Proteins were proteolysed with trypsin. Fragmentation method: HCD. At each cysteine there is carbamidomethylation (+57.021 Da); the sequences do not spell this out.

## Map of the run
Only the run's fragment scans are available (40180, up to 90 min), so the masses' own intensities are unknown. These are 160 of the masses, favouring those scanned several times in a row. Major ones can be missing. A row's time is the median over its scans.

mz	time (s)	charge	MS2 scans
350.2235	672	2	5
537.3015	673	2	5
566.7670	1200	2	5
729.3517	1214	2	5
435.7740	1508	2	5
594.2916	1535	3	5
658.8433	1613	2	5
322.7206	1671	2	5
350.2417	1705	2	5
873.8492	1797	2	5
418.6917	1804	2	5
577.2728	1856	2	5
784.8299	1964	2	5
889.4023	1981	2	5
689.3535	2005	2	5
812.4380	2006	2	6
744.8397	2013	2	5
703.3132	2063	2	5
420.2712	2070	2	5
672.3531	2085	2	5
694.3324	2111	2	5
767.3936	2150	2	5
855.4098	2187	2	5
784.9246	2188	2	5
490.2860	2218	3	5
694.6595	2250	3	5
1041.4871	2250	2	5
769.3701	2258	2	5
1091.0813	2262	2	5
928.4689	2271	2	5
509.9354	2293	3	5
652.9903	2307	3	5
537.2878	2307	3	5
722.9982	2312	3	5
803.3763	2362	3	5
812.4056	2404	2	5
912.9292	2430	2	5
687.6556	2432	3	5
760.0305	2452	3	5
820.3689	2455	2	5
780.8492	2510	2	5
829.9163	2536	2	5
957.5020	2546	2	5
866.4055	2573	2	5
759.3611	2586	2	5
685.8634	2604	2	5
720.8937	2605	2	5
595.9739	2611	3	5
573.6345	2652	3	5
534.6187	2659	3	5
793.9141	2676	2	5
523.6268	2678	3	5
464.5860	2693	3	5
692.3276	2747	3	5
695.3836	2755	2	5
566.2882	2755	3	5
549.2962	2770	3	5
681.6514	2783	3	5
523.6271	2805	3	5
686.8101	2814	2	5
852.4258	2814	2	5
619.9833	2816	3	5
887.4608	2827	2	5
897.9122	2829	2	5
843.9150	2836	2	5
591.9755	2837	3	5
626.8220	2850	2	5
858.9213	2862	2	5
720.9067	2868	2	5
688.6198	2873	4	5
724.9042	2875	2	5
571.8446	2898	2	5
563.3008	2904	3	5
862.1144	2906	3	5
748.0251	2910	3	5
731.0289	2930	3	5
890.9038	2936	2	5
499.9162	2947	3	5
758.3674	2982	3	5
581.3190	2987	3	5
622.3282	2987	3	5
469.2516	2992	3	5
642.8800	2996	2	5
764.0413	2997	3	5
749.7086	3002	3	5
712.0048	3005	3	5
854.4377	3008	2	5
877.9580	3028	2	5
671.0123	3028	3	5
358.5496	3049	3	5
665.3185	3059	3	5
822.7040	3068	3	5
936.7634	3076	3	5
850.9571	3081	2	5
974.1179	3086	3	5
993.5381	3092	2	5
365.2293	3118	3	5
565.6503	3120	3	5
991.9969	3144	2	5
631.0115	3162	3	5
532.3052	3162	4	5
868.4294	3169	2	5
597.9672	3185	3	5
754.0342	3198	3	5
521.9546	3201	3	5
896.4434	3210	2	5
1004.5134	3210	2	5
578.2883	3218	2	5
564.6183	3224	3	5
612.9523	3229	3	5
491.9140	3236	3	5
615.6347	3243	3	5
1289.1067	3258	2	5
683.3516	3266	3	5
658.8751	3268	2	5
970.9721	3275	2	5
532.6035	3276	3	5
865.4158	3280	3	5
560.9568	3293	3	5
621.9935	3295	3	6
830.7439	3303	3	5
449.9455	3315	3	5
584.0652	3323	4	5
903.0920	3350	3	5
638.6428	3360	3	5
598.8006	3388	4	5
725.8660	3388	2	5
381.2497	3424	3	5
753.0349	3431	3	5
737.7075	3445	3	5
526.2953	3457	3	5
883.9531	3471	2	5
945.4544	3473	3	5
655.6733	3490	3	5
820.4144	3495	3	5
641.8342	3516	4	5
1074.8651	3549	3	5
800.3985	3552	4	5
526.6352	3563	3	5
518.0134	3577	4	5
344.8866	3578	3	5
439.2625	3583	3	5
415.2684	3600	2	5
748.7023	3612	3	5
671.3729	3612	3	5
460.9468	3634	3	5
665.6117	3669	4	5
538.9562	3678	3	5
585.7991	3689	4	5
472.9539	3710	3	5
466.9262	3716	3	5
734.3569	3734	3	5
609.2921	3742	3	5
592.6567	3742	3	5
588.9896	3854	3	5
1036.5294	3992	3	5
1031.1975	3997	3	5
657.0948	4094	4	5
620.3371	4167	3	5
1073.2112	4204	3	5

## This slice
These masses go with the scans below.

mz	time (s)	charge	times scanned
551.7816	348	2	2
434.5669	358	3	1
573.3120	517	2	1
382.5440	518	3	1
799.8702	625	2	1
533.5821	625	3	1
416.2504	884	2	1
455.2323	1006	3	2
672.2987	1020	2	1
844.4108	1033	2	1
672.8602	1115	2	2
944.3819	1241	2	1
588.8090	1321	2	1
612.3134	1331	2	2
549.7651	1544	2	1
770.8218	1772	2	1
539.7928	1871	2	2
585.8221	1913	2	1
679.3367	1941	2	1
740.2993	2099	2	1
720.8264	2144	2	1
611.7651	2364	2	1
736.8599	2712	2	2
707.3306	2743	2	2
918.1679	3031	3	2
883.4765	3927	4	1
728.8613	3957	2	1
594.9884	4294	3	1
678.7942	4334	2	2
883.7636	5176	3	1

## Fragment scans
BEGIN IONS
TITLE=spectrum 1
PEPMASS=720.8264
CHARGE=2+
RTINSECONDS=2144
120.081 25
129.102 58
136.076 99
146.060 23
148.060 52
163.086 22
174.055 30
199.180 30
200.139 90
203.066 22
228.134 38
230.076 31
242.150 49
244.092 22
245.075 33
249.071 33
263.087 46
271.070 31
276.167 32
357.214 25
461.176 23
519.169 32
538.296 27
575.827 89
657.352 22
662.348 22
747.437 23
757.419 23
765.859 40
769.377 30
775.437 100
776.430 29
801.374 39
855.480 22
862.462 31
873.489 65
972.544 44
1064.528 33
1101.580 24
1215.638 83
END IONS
Best hit: KLDTFGLSSDNDE (99%)
Peaks accounted for:
b7	775.437
y1	148.060
y2	263.087
b10	1064.528
y2-H2O	245.075
b8	862.462
Imm-F	120.081
b3	357.214
b7-H2O	757.419
a7	747.437
b6	662.348

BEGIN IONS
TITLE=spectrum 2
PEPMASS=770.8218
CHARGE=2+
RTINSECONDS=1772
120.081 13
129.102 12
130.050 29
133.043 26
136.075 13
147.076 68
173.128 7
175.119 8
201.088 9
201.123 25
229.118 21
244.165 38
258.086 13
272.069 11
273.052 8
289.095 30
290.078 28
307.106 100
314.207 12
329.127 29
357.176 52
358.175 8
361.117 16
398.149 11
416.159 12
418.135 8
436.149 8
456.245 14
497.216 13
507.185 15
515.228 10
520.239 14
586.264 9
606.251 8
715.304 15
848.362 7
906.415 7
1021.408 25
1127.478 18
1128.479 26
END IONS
Best hit: VEQYPCASVAECQ (99%)
Peaks accounted for:
y2	307.106
y1	147.076
b3	357.176
y2-H2O	289.095
y1-NH3	130.050
int. PCA	329.127
y2-NH3	290.078
Imm-C(cam)	133.043
a2	201.123
y9	1021.408
b2	229.118
int. AEC	361.117
y4	507.185
b4	520.239
Imm-Y	136.075
int. PCAS	416.159
int. PCASV	515.228
int. AE	201.088
int. PCASVA	586.264
y5	606.251
y3	436.149
y3-H2O	418.135
b7	848.362

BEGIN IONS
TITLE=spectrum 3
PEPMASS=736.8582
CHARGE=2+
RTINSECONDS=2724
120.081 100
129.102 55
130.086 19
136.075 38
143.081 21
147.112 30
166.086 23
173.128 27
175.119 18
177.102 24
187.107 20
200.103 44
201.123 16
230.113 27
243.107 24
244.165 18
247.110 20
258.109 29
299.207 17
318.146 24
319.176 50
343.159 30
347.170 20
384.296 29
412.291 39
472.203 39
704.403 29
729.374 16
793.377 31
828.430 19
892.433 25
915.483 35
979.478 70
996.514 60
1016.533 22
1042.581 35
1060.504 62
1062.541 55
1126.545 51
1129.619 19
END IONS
Best hit: AAGFFSVM(+15.99)EQELK (99%)
Peaks accounted for:
Imm-F	120.081
y8	979.478
y1-H2O	129.102
y9-CH4SO	1062.541
y9	1126.545
a4	319.176
b3	200.103
y8-CH4SO	915.483
y6	793.377
y1	147.112
y7	892.433
b2	143.081
b4	347.170
y1-NH3	130.086
y6-CH4SO	729.374

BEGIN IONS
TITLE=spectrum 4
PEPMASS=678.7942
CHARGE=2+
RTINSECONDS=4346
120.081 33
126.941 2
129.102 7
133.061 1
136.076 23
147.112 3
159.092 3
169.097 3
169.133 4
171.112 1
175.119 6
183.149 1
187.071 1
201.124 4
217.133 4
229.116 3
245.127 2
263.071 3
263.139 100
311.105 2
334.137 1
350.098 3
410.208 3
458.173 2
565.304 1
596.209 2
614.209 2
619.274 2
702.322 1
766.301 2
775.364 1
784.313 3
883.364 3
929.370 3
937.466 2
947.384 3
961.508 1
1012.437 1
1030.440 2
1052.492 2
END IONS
Best hit: LGYTSDM(+15.99)YFPF (90%)
Peaks accounted for:
y2	263.139
Imm-F	120.081
Imm-Y	136.076
b8-H2O	929.370
y3	410.208
b8	947.384
b7	784.313
int. DM(+15.99)	263.071
int. M(+15.99)YF	458.173
b6-H2O	619.274
int. M(+15.99)Y	311.105
y2-H2O	245.127
b7-H2O	766.301
b2	171.112

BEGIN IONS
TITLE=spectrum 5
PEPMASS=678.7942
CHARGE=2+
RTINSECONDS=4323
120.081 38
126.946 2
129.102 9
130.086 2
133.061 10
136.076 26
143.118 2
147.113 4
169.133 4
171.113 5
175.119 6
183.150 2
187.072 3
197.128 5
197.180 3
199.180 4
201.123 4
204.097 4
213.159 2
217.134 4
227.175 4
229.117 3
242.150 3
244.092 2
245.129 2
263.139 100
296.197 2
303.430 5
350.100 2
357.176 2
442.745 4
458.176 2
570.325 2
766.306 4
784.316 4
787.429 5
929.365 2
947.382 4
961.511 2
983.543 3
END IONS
The same precursor as scan 4 and at about the same time. The peaks in common include that scan's b2, b7, b8 and y2.
Best hit: LGYTSDM(+15.99)YFPF (90%)
Peaks accounted for:
y2	263.139
Imm-F	120.081
Imm-Y	136.076
b2	171.113
b7	784.316
b7-H2O	766.306
b8	947.382
int. SDM(+15.99)	350.100
y2-H2O	245.129
b8-H2O	929.365
int. M(+15.99)YF	458.176
a2	143.118

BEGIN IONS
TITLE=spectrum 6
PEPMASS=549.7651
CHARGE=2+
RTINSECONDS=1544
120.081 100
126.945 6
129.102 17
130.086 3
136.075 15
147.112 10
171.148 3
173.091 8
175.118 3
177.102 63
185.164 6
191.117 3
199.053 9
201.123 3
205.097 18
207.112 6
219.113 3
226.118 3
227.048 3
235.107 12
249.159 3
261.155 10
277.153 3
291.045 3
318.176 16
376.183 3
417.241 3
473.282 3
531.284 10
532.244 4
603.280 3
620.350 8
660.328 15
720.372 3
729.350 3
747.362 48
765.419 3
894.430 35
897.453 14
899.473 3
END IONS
Best hit: GFFSENVGNK (99%)
Peaks accounted for:
Imm-F	120.081
a2	177.102
y7	747.362
y8	894.430
b2	205.097
y1-H2O	129.102
y3	318.176
y6	660.328
int. FS	235.107
y1	147.112
y2	261.155
y5	531.284
int. FS-CO	207.112
y4	417.241
y7-H2O	729.350
y1-NH3	130.086

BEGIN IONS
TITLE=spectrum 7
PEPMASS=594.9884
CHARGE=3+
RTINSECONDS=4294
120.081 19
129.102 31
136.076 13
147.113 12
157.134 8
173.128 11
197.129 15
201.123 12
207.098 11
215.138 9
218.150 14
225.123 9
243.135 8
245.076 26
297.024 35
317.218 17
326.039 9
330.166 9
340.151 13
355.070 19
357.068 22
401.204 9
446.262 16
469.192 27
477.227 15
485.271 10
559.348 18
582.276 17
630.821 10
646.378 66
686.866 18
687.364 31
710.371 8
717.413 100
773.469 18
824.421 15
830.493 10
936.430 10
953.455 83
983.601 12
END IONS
Best hit: (-17.03)-QLDELKNELASLEVAK (99%)
Peaks accounted for:
y7	717.413
b8	953.455
y6	646.378
y1-H2O	129.102
b4	469.192
int. DE	245.076
y5	559.348
y3	317.218
b5	582.276
y4	446.262
a2	197.129
b8²⁺	477.227
b7	824.421
y2	218.150
b3	340.151
y1	147.113
y2-NH3	201.123
y8	830.493
int. ELKN	485.271
b8-NH3	936.430
int. ELAS	401.204
b2	225.123
int. SLE	330.166
int. EL-CO	215.138
int. EL	243.135
b6	710.371

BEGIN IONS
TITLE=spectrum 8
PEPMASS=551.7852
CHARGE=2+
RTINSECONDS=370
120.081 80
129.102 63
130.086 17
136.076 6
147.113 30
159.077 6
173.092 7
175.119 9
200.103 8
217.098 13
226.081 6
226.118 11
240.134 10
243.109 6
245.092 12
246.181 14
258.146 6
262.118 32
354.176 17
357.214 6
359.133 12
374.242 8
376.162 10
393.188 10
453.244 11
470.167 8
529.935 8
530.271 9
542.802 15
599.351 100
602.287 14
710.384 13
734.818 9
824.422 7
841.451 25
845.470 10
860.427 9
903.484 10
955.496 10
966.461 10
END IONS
Best hit: FNNQPQQVK (99%)
Peaks accounted for:
y5	599.351
Imm-F	120.081
y1-H2O	129.102
b2	262.118
y1	147.113
y7	841.451
y1-NH3	130.086
int. QPQ	354.176
y2	246.181
y6-NH3	710.384
b2-NH3	245.092
b3-NH3	359.133
int. QP	226.118
int. PQQV	453.244
y8	955.496
b3	376.162
y3	374.242
y7-NH3	824.422
int. NQ	243.109
y3-NH3	357.214

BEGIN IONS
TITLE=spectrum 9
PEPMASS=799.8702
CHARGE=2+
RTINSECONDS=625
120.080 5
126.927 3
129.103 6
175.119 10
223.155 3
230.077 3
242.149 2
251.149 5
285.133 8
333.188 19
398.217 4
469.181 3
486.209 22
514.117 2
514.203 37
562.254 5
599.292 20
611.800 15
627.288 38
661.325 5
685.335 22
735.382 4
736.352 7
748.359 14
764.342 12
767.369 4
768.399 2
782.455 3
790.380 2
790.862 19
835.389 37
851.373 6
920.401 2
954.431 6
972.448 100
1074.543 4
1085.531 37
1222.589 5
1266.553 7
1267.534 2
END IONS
Best hit: GGDFHIHSSVNDASR (99%)
Peaks accounted for:
y9	972.448
b6	627.288
b5	514.203
y8	835.389
y10	1085.531
a5	486.209
y12²⁺	685.335
a6	599.292
y3	333.188
precursor-H2O²⁺	790.862
y11²⁺	611.800
y7	748.359
b7	764.342
y1	175.119
int. FH	285.133
b12	1266.553
a7	736.352
b8	851.373
y9-H2O	954.431
y11	1222.589
int. HI	251.149
Imm-F	120.080
y5	562.254
y6	661.325
int. FHI	398.217
b3	230.077
int. HI-CO	223.155
b9-H2O	920.401

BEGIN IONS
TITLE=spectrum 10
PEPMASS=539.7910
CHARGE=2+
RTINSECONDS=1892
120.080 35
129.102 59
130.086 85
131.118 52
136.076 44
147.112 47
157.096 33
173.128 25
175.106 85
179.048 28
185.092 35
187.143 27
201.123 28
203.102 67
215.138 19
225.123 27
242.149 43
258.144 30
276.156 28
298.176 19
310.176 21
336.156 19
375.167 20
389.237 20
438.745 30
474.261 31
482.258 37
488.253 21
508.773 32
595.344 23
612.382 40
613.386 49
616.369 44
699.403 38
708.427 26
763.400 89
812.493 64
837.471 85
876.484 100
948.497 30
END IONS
Best hit: TTLM(+15.99)NLIEK (90%)
Peaks accounted for:
y7	876.484
y6	763.400
a2	175.106
y1-NH3	130.086
b2	203.102
y1-H2O	129.102
y1	147.112
y5	616.369
y6-CH4SO	699.403
b2-H2O	185.092
y2-H2O	258.144
y7²⁺	438.745
y2	276.156
int. TL-CO	187.143
int. LM(+15.99)NL	488.253
y3	389.237
int. LM(+15.99)N	375.167
int. TL	215.138
b3-H2O	298.176
Likely interfering peptide: LQELITAYK (2+), giving b2 242.149, y2 310.176, y4 482.258, y5 595.344, y6 708.427, y7 837.471

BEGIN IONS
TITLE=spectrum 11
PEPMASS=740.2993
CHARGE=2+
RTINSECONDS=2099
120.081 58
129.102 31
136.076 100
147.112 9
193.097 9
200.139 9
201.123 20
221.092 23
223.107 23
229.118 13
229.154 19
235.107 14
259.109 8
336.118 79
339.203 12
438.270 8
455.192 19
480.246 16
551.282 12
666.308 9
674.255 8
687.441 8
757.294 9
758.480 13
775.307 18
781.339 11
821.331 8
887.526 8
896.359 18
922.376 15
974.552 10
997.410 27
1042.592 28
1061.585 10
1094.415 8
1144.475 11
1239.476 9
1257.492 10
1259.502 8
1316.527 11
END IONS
Best hit: YGDFTDDDAKEFG (99%)
Peaks accounted for:
Imm-Y	136.076
b3	336.118
Imm-F	120.081
y9	997.410
b2	221.092
y2	223.107
y8	896.359
y4	480.246
y5	551.282
y7	781.339
y10	1144.475
y12	1316.527
b11	1257.492
b11-H2O	1239.476
a2	193.097
int. AK	200.139
y6	666.308
y11	1259.502

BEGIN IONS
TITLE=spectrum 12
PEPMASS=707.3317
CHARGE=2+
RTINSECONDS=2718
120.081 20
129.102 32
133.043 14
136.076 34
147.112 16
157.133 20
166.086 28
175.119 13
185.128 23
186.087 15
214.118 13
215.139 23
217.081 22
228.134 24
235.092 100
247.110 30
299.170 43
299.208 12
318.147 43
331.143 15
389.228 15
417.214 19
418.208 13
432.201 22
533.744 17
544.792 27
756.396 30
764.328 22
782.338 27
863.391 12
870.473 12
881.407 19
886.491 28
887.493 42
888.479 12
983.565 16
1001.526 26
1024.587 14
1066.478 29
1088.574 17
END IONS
Best hit: VM(+15.99)AVYDSVNAITD (99%)
Peaks accounted for:
y2	235.092
int. NAI	299.170
b3	318.147
Imm-Y	136.076
b2	247.110
b10	1066.478
b7	782.338
y2-H2O	217.081
b7-H2O	764.328
b4	417.214
b8	881.407
b8-H2O	863.391

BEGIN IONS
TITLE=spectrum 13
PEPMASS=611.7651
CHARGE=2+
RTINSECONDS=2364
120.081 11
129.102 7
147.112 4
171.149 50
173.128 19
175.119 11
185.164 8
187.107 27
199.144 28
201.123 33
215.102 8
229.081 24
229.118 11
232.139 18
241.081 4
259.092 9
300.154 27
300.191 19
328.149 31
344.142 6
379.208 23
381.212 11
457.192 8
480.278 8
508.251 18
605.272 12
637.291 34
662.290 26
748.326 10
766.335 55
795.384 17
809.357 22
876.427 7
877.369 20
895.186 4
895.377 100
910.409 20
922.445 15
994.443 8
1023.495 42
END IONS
Best hit: (+42.01)-ADVEEEEFGR (99%)
Peaks accounted for:
y7	895.377
y6	766.335
y5	637.291
b3	328.149
int. DV-CO	187.107
a3	300.154
b2	229.081
y3	379.208
y7-H2O	877.369
y2	232.139
y4	508.251
Imm-F	120.081
y1	175.119
int. VE	229.118
y6-H2O	748.326
int. EE	259.092
b4	457.192
y8	994.443
int. DV	215.102
int. DVE	344.142
int. EE-H2O	241.081
Likely interfering peptide: SLVLFGPSGCGK (2+), giving y1 147.112, b2 201.123, b3 300.191, y6 605.272, y7 662.290, y8 809.357, y9 922.445

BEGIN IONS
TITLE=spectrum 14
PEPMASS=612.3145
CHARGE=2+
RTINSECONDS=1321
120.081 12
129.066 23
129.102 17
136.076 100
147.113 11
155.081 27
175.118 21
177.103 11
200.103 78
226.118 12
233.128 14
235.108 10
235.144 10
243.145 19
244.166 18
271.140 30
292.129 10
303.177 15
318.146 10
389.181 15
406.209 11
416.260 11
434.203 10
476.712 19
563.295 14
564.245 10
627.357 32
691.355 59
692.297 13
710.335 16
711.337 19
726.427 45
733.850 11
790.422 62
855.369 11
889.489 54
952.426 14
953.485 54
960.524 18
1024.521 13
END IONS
Best hit: GAAAYVQM(+15.99)IQR (99%)
Peaks accounted for:
Imm-Y	136.076
b3	200.103
y6	790.422
y5	691.355
y7	953.485
y7-CH4SO	889.489
y6-CH4SO	726.427
y5-CH4SO	627.357
b4	271.140
b2	129.066
y1	175.118
a4	243.145
y8-CH4SO	960.524
y2	303.177
y4	563.295
y8	1024.521
y3	416.260
a5	406.209
b5	434.203
int. AY	235.108

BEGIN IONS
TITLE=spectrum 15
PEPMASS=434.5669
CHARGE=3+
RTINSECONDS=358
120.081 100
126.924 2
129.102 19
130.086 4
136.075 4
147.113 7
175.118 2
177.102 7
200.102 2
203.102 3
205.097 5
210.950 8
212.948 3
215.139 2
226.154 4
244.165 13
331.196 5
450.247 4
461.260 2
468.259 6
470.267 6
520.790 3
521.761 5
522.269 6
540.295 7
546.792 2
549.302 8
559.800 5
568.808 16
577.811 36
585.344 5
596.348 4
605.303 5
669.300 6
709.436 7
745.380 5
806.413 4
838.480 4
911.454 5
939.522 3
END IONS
Best hit: FGGTTELKHSPK (99%)
Peaks accounted for:
Imm-F	120.081
y11²⁺	577.811
y1-H2O	129.102
y11-H2O²⁺	568.808
y2	244.165
y10²⁺	549.302
y1	147.113
a2	177.102
y10-H2O²⁺	540.295
y6	709.436
y8²⁺	470.267
y4	468.259
y3	331.196
b2	205.097
y5	596.348
y7	838.480
y2-H2O	226.154
y4-H2O	450.247
y1-NH3	130.086
int. TT	203.102
y9²⁺	520.790
y8	939.522
y8-H2O²⁺	461.260

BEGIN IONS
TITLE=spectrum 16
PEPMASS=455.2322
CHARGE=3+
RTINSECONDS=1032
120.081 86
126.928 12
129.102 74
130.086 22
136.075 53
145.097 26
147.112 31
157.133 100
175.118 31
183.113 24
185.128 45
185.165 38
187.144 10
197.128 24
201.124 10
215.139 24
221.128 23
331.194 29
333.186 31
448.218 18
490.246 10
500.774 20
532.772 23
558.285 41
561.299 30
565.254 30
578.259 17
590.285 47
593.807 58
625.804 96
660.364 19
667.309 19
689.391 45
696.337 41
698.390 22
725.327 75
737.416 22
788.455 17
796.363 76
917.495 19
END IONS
Best hit: LADM(+15.99)EVKLDSAR (90%)
Peaks accounted for:
a2	157.133
y11²⁺	625.804
y11-CH4SO²⁺	593.807
y10²⁺	590.285
y6	689.391
b2	185.128
y10-CH4SO²⁺	558.285
y3	333.186
y1	175.118
y5	561.299
y9²⁺	532.772
y9-CH4SO²⁺	500.774
y8	917.495
y4	448.218
y7	788.455

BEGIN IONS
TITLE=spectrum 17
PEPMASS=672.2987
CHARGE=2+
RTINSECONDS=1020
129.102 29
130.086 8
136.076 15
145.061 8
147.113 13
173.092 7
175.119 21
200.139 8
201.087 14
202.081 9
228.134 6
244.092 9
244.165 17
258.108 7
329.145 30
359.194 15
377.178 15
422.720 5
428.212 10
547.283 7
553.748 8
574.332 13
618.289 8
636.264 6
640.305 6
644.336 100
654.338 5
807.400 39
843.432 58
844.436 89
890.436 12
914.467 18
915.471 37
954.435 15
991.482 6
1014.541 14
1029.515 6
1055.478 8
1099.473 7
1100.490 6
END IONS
Best hit: SGGSTM(+15.99)YPGISDR (99%)
Peaks accounted for:
y6	644.336
y7	807.400
y1	175.119
y3	377.178
y8	954.435
Imm-Y	136.076
y8-CH4SO	890.436
b3	202.081
y9	1055.478
b2	145.061
y5	547.283
b7-CH4SO	636.264
y9-CH4SO	991.482

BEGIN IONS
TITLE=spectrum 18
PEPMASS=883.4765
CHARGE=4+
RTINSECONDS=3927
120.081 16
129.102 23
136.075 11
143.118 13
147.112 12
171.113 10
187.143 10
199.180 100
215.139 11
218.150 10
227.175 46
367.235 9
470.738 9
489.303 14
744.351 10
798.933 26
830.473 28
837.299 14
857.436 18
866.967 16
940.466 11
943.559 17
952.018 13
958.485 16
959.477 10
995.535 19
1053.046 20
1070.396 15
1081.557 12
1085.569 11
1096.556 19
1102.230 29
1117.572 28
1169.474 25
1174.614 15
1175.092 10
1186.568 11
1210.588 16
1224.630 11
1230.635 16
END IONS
Best hit: IIPDKTNSTLTIEDSGIGM(+15.99)TKNELINNLGTIAK (90%)
Peaks accounted for:
a2	199.180
b2	227.175
y31³⁺	1102.230
y21²⁺	1117.572
y8	830.473
y1-H2O	129.102
y20²⁺	1053.046
y19²⁺	995.535
y9	943.559
y16²⁺	866.967
y5	489.303
int. GI-CO	143.118
y18²⁺	952.018
y1	147.112
y23²⁺	1224.630
y21-CH4SO²⁺	1085.569
int. TL	215.139
int. TL-CO	187.143
y2	218.150
int. GI	171.113

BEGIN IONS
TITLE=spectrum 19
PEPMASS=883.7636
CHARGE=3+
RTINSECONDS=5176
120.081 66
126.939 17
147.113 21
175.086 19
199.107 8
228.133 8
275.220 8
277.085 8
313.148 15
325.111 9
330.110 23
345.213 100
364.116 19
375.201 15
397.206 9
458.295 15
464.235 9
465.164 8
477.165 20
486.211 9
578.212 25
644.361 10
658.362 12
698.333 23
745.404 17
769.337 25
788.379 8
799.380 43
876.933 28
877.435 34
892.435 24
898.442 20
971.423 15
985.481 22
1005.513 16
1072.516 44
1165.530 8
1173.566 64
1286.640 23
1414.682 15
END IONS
Best hit: (+42.01)-ASM(+15.99)ETPNTVFVQITSSVTSFTSEK (90%)
Peaks accounted for:
Imm-F	120.081
y11	1173.566
y10	1072.516
y7	799.380
b5	578.212
y6	698.333
y12	1286.640
b3-H2O	330.110
y9	985.481
y1	147.113
y8	898.442
b4	477.165
int. SM(+15.99)E	364.116
int. FVQ	375.201
int. TPN	313.148
b9-H2O	971.423
y4	464.235
int. TP	199.107
int. M(+15.99)E	277.085
int. VQ	228.133
int. SM(+15.99)ET	465.164

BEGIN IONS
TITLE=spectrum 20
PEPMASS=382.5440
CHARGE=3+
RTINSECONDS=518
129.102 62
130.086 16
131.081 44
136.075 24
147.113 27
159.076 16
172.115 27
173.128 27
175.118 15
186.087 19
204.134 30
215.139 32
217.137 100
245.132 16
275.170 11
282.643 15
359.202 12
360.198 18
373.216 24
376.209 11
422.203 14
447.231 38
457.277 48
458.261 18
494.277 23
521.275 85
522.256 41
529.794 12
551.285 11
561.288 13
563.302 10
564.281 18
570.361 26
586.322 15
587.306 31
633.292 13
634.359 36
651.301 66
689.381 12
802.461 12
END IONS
Best hit: SAGQLKLEDGK (99%)
Peaks accounted for:
y1-H2O	129.102
a2	131.081
y2	204.134
y1	147.113
y9²⁺	494.277
b2	159.076
y1-NH3	130.086
y5	561.288
y6	689.381
y10²⁺	529.794
y7	802.461

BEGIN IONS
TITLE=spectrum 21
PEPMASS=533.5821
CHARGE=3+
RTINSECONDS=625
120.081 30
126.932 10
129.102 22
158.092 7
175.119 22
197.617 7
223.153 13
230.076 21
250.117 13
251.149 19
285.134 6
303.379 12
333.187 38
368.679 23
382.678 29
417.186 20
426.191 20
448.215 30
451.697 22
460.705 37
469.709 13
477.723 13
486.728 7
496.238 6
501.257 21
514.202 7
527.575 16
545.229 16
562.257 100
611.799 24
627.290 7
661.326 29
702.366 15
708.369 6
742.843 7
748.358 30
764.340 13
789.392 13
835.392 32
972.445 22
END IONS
The same neutral mass as scan 9, at another charge and at about the same time. Recurring here: that scan's y1, y3, y5, y6, y7, y8, y9 and y11²⁺.
Best hit: GGDFHIHSSVNDASR (99%)
Peaks accounted for:
y5	562.257
y3	333.187
b9-H2O²⁺	460.705
y8	835.392
y7	748.358
y4	448.215
Imm-F	120.081
b7²⁺	382.678
y6	661.326
y11²⁺	611.799
y1	175.119
y9	972.445
b3	230.076
b8²⁺	426.191
b8-H2O²⁺	417.186
int. HI	251.149
y5-NH3	545.229
precursor-H2O³⁺	527.575
int. HI-CO	223.153
b9²⁺	469.709
y9-H2O²⁺	477.723
b7	764.340
b6	627.290
b5	514.202
y13²⁺	742.843
y9²⁺	486.728
y1-NH3	158.092
int. FH	285.134

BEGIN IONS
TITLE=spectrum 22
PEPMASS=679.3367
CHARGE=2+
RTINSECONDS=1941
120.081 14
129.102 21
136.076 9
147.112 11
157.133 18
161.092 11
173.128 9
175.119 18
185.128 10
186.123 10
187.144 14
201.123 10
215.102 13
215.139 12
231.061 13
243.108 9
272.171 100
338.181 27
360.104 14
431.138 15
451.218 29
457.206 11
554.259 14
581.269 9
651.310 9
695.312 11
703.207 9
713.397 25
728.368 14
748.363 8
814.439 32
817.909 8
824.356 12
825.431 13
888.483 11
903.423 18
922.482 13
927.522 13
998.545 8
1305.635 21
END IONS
Best hit: DDEAITPEIQAR (99%)
Peaks accounted for:
y7	814.439
y6	713.397
y1	175.119
b4	431.138
b3	360.104
y8	927.522
b2	231.061

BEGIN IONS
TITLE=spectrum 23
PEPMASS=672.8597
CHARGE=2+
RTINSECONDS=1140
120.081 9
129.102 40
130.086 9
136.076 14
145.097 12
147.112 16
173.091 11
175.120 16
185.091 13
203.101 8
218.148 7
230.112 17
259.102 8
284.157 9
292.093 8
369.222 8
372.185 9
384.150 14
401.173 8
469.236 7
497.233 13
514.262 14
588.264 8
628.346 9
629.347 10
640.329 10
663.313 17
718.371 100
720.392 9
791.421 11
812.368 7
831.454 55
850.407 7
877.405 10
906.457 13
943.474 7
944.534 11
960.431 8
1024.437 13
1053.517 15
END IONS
Best hit: ASQNIIPSSTGAAK (90%)
Peaks accounted for:
y8	718.371
y9	831.454
y1-H2O	129.102
int. TGA	230.112
y1	147.112
b4-NH3	384.150
b5	514.262
int. PS	185.091
b5-NH3	497.233
y10	944.534
y1-NH3	130.086
y13-H2O²⁺	628.346
b4	401.173
y2	218.148

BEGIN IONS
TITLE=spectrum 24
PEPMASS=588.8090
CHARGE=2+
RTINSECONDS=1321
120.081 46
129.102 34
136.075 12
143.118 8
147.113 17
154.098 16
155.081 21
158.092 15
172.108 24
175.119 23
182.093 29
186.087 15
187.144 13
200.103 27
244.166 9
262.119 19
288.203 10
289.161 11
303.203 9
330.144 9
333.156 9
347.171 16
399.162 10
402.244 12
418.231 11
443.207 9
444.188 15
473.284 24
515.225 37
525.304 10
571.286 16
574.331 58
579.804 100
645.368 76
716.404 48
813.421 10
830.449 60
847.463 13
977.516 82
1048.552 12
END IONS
Best hit: QAFNAATAINR (99%)
Peaks accounted for:
precursor-H2O²⁺	579.804
y9	977.516
y6	645.368
y8	830.449
y5	574.331
y7	716.404
Imm-F	120.081
b5-NH3	515.225
b2-H2O	182.093
b2	200.103
a2	172.108
y4	473.284
y1	175.119
int. FN	262.119
b3	347.171
y1-NH3	158.092
int. NA	186.087
b4-NH3	444.188
y3	402.244
y10	1048.552
y2	289.161
y8-NH3	813.421
b3-NH3	330.144
int. AFN	333.156
b4-H2O	443.207

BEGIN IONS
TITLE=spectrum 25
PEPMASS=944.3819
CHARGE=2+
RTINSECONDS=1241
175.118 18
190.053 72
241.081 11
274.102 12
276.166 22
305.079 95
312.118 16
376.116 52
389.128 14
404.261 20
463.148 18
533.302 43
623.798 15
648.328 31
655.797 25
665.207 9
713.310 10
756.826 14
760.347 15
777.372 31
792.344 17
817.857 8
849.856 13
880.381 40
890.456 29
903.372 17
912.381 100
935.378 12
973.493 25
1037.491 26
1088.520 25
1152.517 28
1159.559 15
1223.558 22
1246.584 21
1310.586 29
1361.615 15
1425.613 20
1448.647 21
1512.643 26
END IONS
Best hit: (+42.01)-M(+15.99)DASDSADM(+15.99)LEDEKTR (99%)
Peaks accounted for:
precursor-CH4SO²⁺	912.381
b2	305.079
b1	190.053
b3	376.116
y4	533.302
y6	777.372
y5	648.328
y7	890.456
y11	1310.586
y9	1152.517
y8	1037.491
y13	1512.643
y8-CH4SO	973.493
y9-CH4SO	1088.520
y11²⁺	655.797
y2	276.166
y10	1223.558
y11-CH4SO	1246.584
y13-CH4SO	1448.647
y3	404.261
y12	1425.613
b4	463.148
y1	175.118
y14²⁺	792.344
b3-CH4SO	312.118
y12-CH4SO	1361.615
y6-NH3	760.347
y10-CH4SO	1159.559
y11-CH4SO²⁺	623.798
y13²⁺	756.826
int. DASD	389.128
y15²⁺	849.856
int. DAS	274.102
precursor-H2O²⁺	935.378
b2-CH4SO	241.081
y12²⁺	713.310
b6	665.207
y15-CH4SO²⁺	817.857

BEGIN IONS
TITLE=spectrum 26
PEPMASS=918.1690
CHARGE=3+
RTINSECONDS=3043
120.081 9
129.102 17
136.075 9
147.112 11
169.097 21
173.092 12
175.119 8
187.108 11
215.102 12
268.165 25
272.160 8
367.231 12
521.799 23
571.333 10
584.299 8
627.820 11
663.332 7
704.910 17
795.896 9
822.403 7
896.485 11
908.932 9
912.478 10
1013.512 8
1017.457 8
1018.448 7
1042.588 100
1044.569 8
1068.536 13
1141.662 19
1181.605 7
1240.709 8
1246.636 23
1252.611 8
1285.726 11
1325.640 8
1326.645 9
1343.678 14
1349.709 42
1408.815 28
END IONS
Best hit: unidentified

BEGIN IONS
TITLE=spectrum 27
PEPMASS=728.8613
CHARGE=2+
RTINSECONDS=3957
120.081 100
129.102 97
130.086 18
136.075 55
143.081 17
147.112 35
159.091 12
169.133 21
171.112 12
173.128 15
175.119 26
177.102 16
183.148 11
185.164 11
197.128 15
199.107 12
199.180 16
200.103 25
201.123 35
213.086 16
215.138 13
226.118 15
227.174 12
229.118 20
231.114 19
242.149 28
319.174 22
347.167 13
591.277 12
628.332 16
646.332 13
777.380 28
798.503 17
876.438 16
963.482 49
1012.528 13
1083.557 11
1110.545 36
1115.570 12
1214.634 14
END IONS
Compared with scan 3, the neutral mass is about 15.99 Da lighter. Shared peaks include scan 3's b2, b3, b4 and y1. Shifted by that mass: that scan's y6 to 777.380, y7 to 876.438, y8 to 963.482, y9 to 1110.545.
Best hit: AAGFFSVMEQELK (99%)
Peaks accounted for:
Imm-F	120.081
y1-H2O	129.102
y8	963.482
y9	1110.545
y1	147.112
y6	777.380
b3	200.103
a4	319.174
y1-NH3	130.086
b2	143.081
y7	876.438
y5-H2O	628.332
y5	646.332
b4	347.167

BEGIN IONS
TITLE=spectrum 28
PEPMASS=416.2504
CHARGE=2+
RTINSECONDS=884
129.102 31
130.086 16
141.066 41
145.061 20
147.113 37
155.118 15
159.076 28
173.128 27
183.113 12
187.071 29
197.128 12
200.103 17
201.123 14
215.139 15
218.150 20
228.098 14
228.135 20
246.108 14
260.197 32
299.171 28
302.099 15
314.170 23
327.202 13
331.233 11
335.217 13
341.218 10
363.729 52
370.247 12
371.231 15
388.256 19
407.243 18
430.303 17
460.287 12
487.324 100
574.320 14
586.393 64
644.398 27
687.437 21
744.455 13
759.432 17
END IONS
Best hit: SGTVVQLK (99%)
Peaks accounted for:
y4	487.324
y5	586.393
y7-H2O²⁺	363.729
int. GT-H2O	141.066
y1	147.113
y2	260.197
y1-H2O	129.102
int. GT	159.076
int. TV-CO	173.128
y6	687.437
b2	145.061
int. VQ	228.135
y3	388.256
precursor-H2O²⁺	407.243
y1-NH3	130.086
y3-NH3	371.231
int. TV	201.123
b3-H2O	228.098
b3	246.108
y7	744.455
y6-H2O²⁺	335.217
int. VVQ	327.202
int. TV-H2O	183.113
y3-H2O	370.247
int. VQL	341.218
Likely interfering peptide: ADDVVIAK (2+), giving b2 187.071, y2 218.150, b3 302.099, y3 331.233, y4 430.303, y6 644.398

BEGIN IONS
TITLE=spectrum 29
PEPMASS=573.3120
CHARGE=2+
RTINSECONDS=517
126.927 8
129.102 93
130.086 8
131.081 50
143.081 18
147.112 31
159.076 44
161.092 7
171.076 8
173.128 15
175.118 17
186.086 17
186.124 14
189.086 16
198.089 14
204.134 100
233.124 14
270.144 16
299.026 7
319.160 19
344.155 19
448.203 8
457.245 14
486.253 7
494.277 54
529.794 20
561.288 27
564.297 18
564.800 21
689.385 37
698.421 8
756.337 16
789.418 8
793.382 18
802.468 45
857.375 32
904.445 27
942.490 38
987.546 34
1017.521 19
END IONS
Same neutral mass as scan 20, at another charge and at about the same time. The peaks in common include that scan's b2, y1, y2, y5, y6, y7, y9²⁺ and y10²⁺.
Best hit: SAGQLKLEDGK (99%)
Peaks accounted for:
y2	204.134
y1-H2O	129.102
y9²⁺	494.277
a2	131.081
y7	802.468
b2	159.076
b9	942.490
y6	689.385
y9	987.546
y1	147.112
y5	561.288
precursor-NH3²⁺	564.800
y10²⁺	529.794
b4	344.155
y3	319.160
int. GQ	186.086
b5	457.245
y2-H2O	186.124
b3-H2O	198.089
y4	448.203
y1-NH3	130.086
b7	698.421
int. KLED	486.253

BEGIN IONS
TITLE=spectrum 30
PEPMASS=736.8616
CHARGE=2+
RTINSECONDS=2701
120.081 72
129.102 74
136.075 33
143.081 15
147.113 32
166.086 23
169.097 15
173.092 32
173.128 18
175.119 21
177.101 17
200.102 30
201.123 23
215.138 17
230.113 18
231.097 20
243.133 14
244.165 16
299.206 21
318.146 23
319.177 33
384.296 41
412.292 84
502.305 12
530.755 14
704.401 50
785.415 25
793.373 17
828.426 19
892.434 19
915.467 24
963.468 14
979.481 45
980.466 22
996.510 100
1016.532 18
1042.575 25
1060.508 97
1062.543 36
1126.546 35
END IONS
Same precursor as scan 3 and at about the same time. The peaks in common include scan 3's b2, b3, y1, y6, y7, y8 and y9.
Best hit: AAGFFSVM(+15.99)EQELK (99%)
Peaks accounted for:
y1-H2O	129.102
Imm-F	120.081
y8	979.481
y9-CH4SO	1062.543
y9	1126.546
y1	147.113
b3	200.102
y7	892.434
y6	793.373
b2	143.081

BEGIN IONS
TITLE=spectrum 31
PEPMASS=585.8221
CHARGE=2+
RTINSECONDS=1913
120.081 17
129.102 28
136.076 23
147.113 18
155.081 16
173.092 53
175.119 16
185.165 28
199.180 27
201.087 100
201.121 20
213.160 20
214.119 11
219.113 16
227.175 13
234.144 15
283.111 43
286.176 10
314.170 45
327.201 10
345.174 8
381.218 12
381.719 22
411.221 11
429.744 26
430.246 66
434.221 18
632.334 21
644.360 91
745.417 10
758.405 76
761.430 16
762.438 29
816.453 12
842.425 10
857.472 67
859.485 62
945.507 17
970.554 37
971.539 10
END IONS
Best hit: AEIVNPLAESK (99%)
Peaks accounted for:
b2	201.087
y6	644.360
y7	758.405
y8	857.472
a2	173.092
b3	314.170
y9	970.554
y1-H2O	129.102
int. IV-CO	185.165
int. IV	213.160
y4	434.221
y1	147.113
y2	234.144
int. PLAE	411.221
int. VN	214.119
a3	286.176
int. IVN	327.201
y3-H2O	345.174

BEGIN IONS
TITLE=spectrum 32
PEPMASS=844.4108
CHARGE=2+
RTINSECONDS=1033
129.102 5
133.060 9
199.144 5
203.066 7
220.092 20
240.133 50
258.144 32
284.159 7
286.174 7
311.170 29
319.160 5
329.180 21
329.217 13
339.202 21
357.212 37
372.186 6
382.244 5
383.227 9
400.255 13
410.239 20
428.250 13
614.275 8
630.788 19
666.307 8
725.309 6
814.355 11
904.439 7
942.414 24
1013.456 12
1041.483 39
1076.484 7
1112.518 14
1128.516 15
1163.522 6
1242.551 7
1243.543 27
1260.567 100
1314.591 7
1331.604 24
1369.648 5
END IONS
Best hit: ASVVAPSGDEKEAQVSN (99%)
Peaks accounted for:
y12	1260.567
b3-H2O	240.133
b4	357.212
b3	258.144
int. KEA-H2O	311.170
y12-NH3	1243.543
y13	1331.604
int. KEA	329.180
b4-H2O	339.202
b5-H2O	410.239
y2	220.092
y12²⁺	630.788
a5	400.255
a4	329.217
b5	428.250
y1	133.060
y13²⁺	666.307
int. PSGDEK	614.275
y12-H2O	1242.551
int. SVV	286.174
y2-NH3	203.066
y10	1076.484
y8	904.439
y11	1163.522
b14	1369.648
int. VV	199.144
y3	319.160

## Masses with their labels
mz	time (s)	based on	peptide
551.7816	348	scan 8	FNNQPQQVK
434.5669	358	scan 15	FGGTTELKHSPK
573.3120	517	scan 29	SAGQLKLEDGK
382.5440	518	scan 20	SAGQLKLEDGK
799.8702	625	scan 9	GGDFHIHSSVNDASR
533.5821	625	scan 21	GGDFHIHSSVNDASR
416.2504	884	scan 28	SGTVVQLK
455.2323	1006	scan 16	LADM(+15.99)EVKLDSAR
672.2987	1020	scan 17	SGGSTM(+15.99)YPGISDR
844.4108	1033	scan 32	ASVVAPSGDEKEAQVSN
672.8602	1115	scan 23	ASQNIIPSSTGAAK
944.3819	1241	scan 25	(+42.01)-M(+15.99)DASDSADM(+15.99)LEDEKTR
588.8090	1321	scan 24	QAFNAATAINR
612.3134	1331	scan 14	GAAAYVQM(+15.99)IQR
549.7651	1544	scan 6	GFFSENVGNK
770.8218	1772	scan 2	VEQYPCASVAECQ
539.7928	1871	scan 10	TTLM(+15.99)NLIEK
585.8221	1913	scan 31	AEIVNPLAESK
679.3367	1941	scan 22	DDEAITPEIQAR
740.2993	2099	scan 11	YGDFTDDDAKEFG
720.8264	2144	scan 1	KLDTFGLSSDNDE
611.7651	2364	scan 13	(+42.01)-ADVEEEEFGR
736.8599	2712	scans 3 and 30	AAGFFSVM(+15.99)EQELK
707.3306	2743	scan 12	VM(+15.99)AVYDSVNAITD
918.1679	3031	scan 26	unlabelled
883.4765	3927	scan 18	IIPDKTNSTLTIEDSGIGM(+15.99)TKNELINNLGTIAK
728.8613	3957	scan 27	AAGFFSVMEQELK
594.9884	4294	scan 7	(-17.03)-QLDELKNELASLEVAK
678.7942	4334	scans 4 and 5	LGYTSDM(+15.99)YFPF
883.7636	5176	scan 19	(+42.01)-ASM(+15.99)ETPNTVFVQITSSVTSFTSEK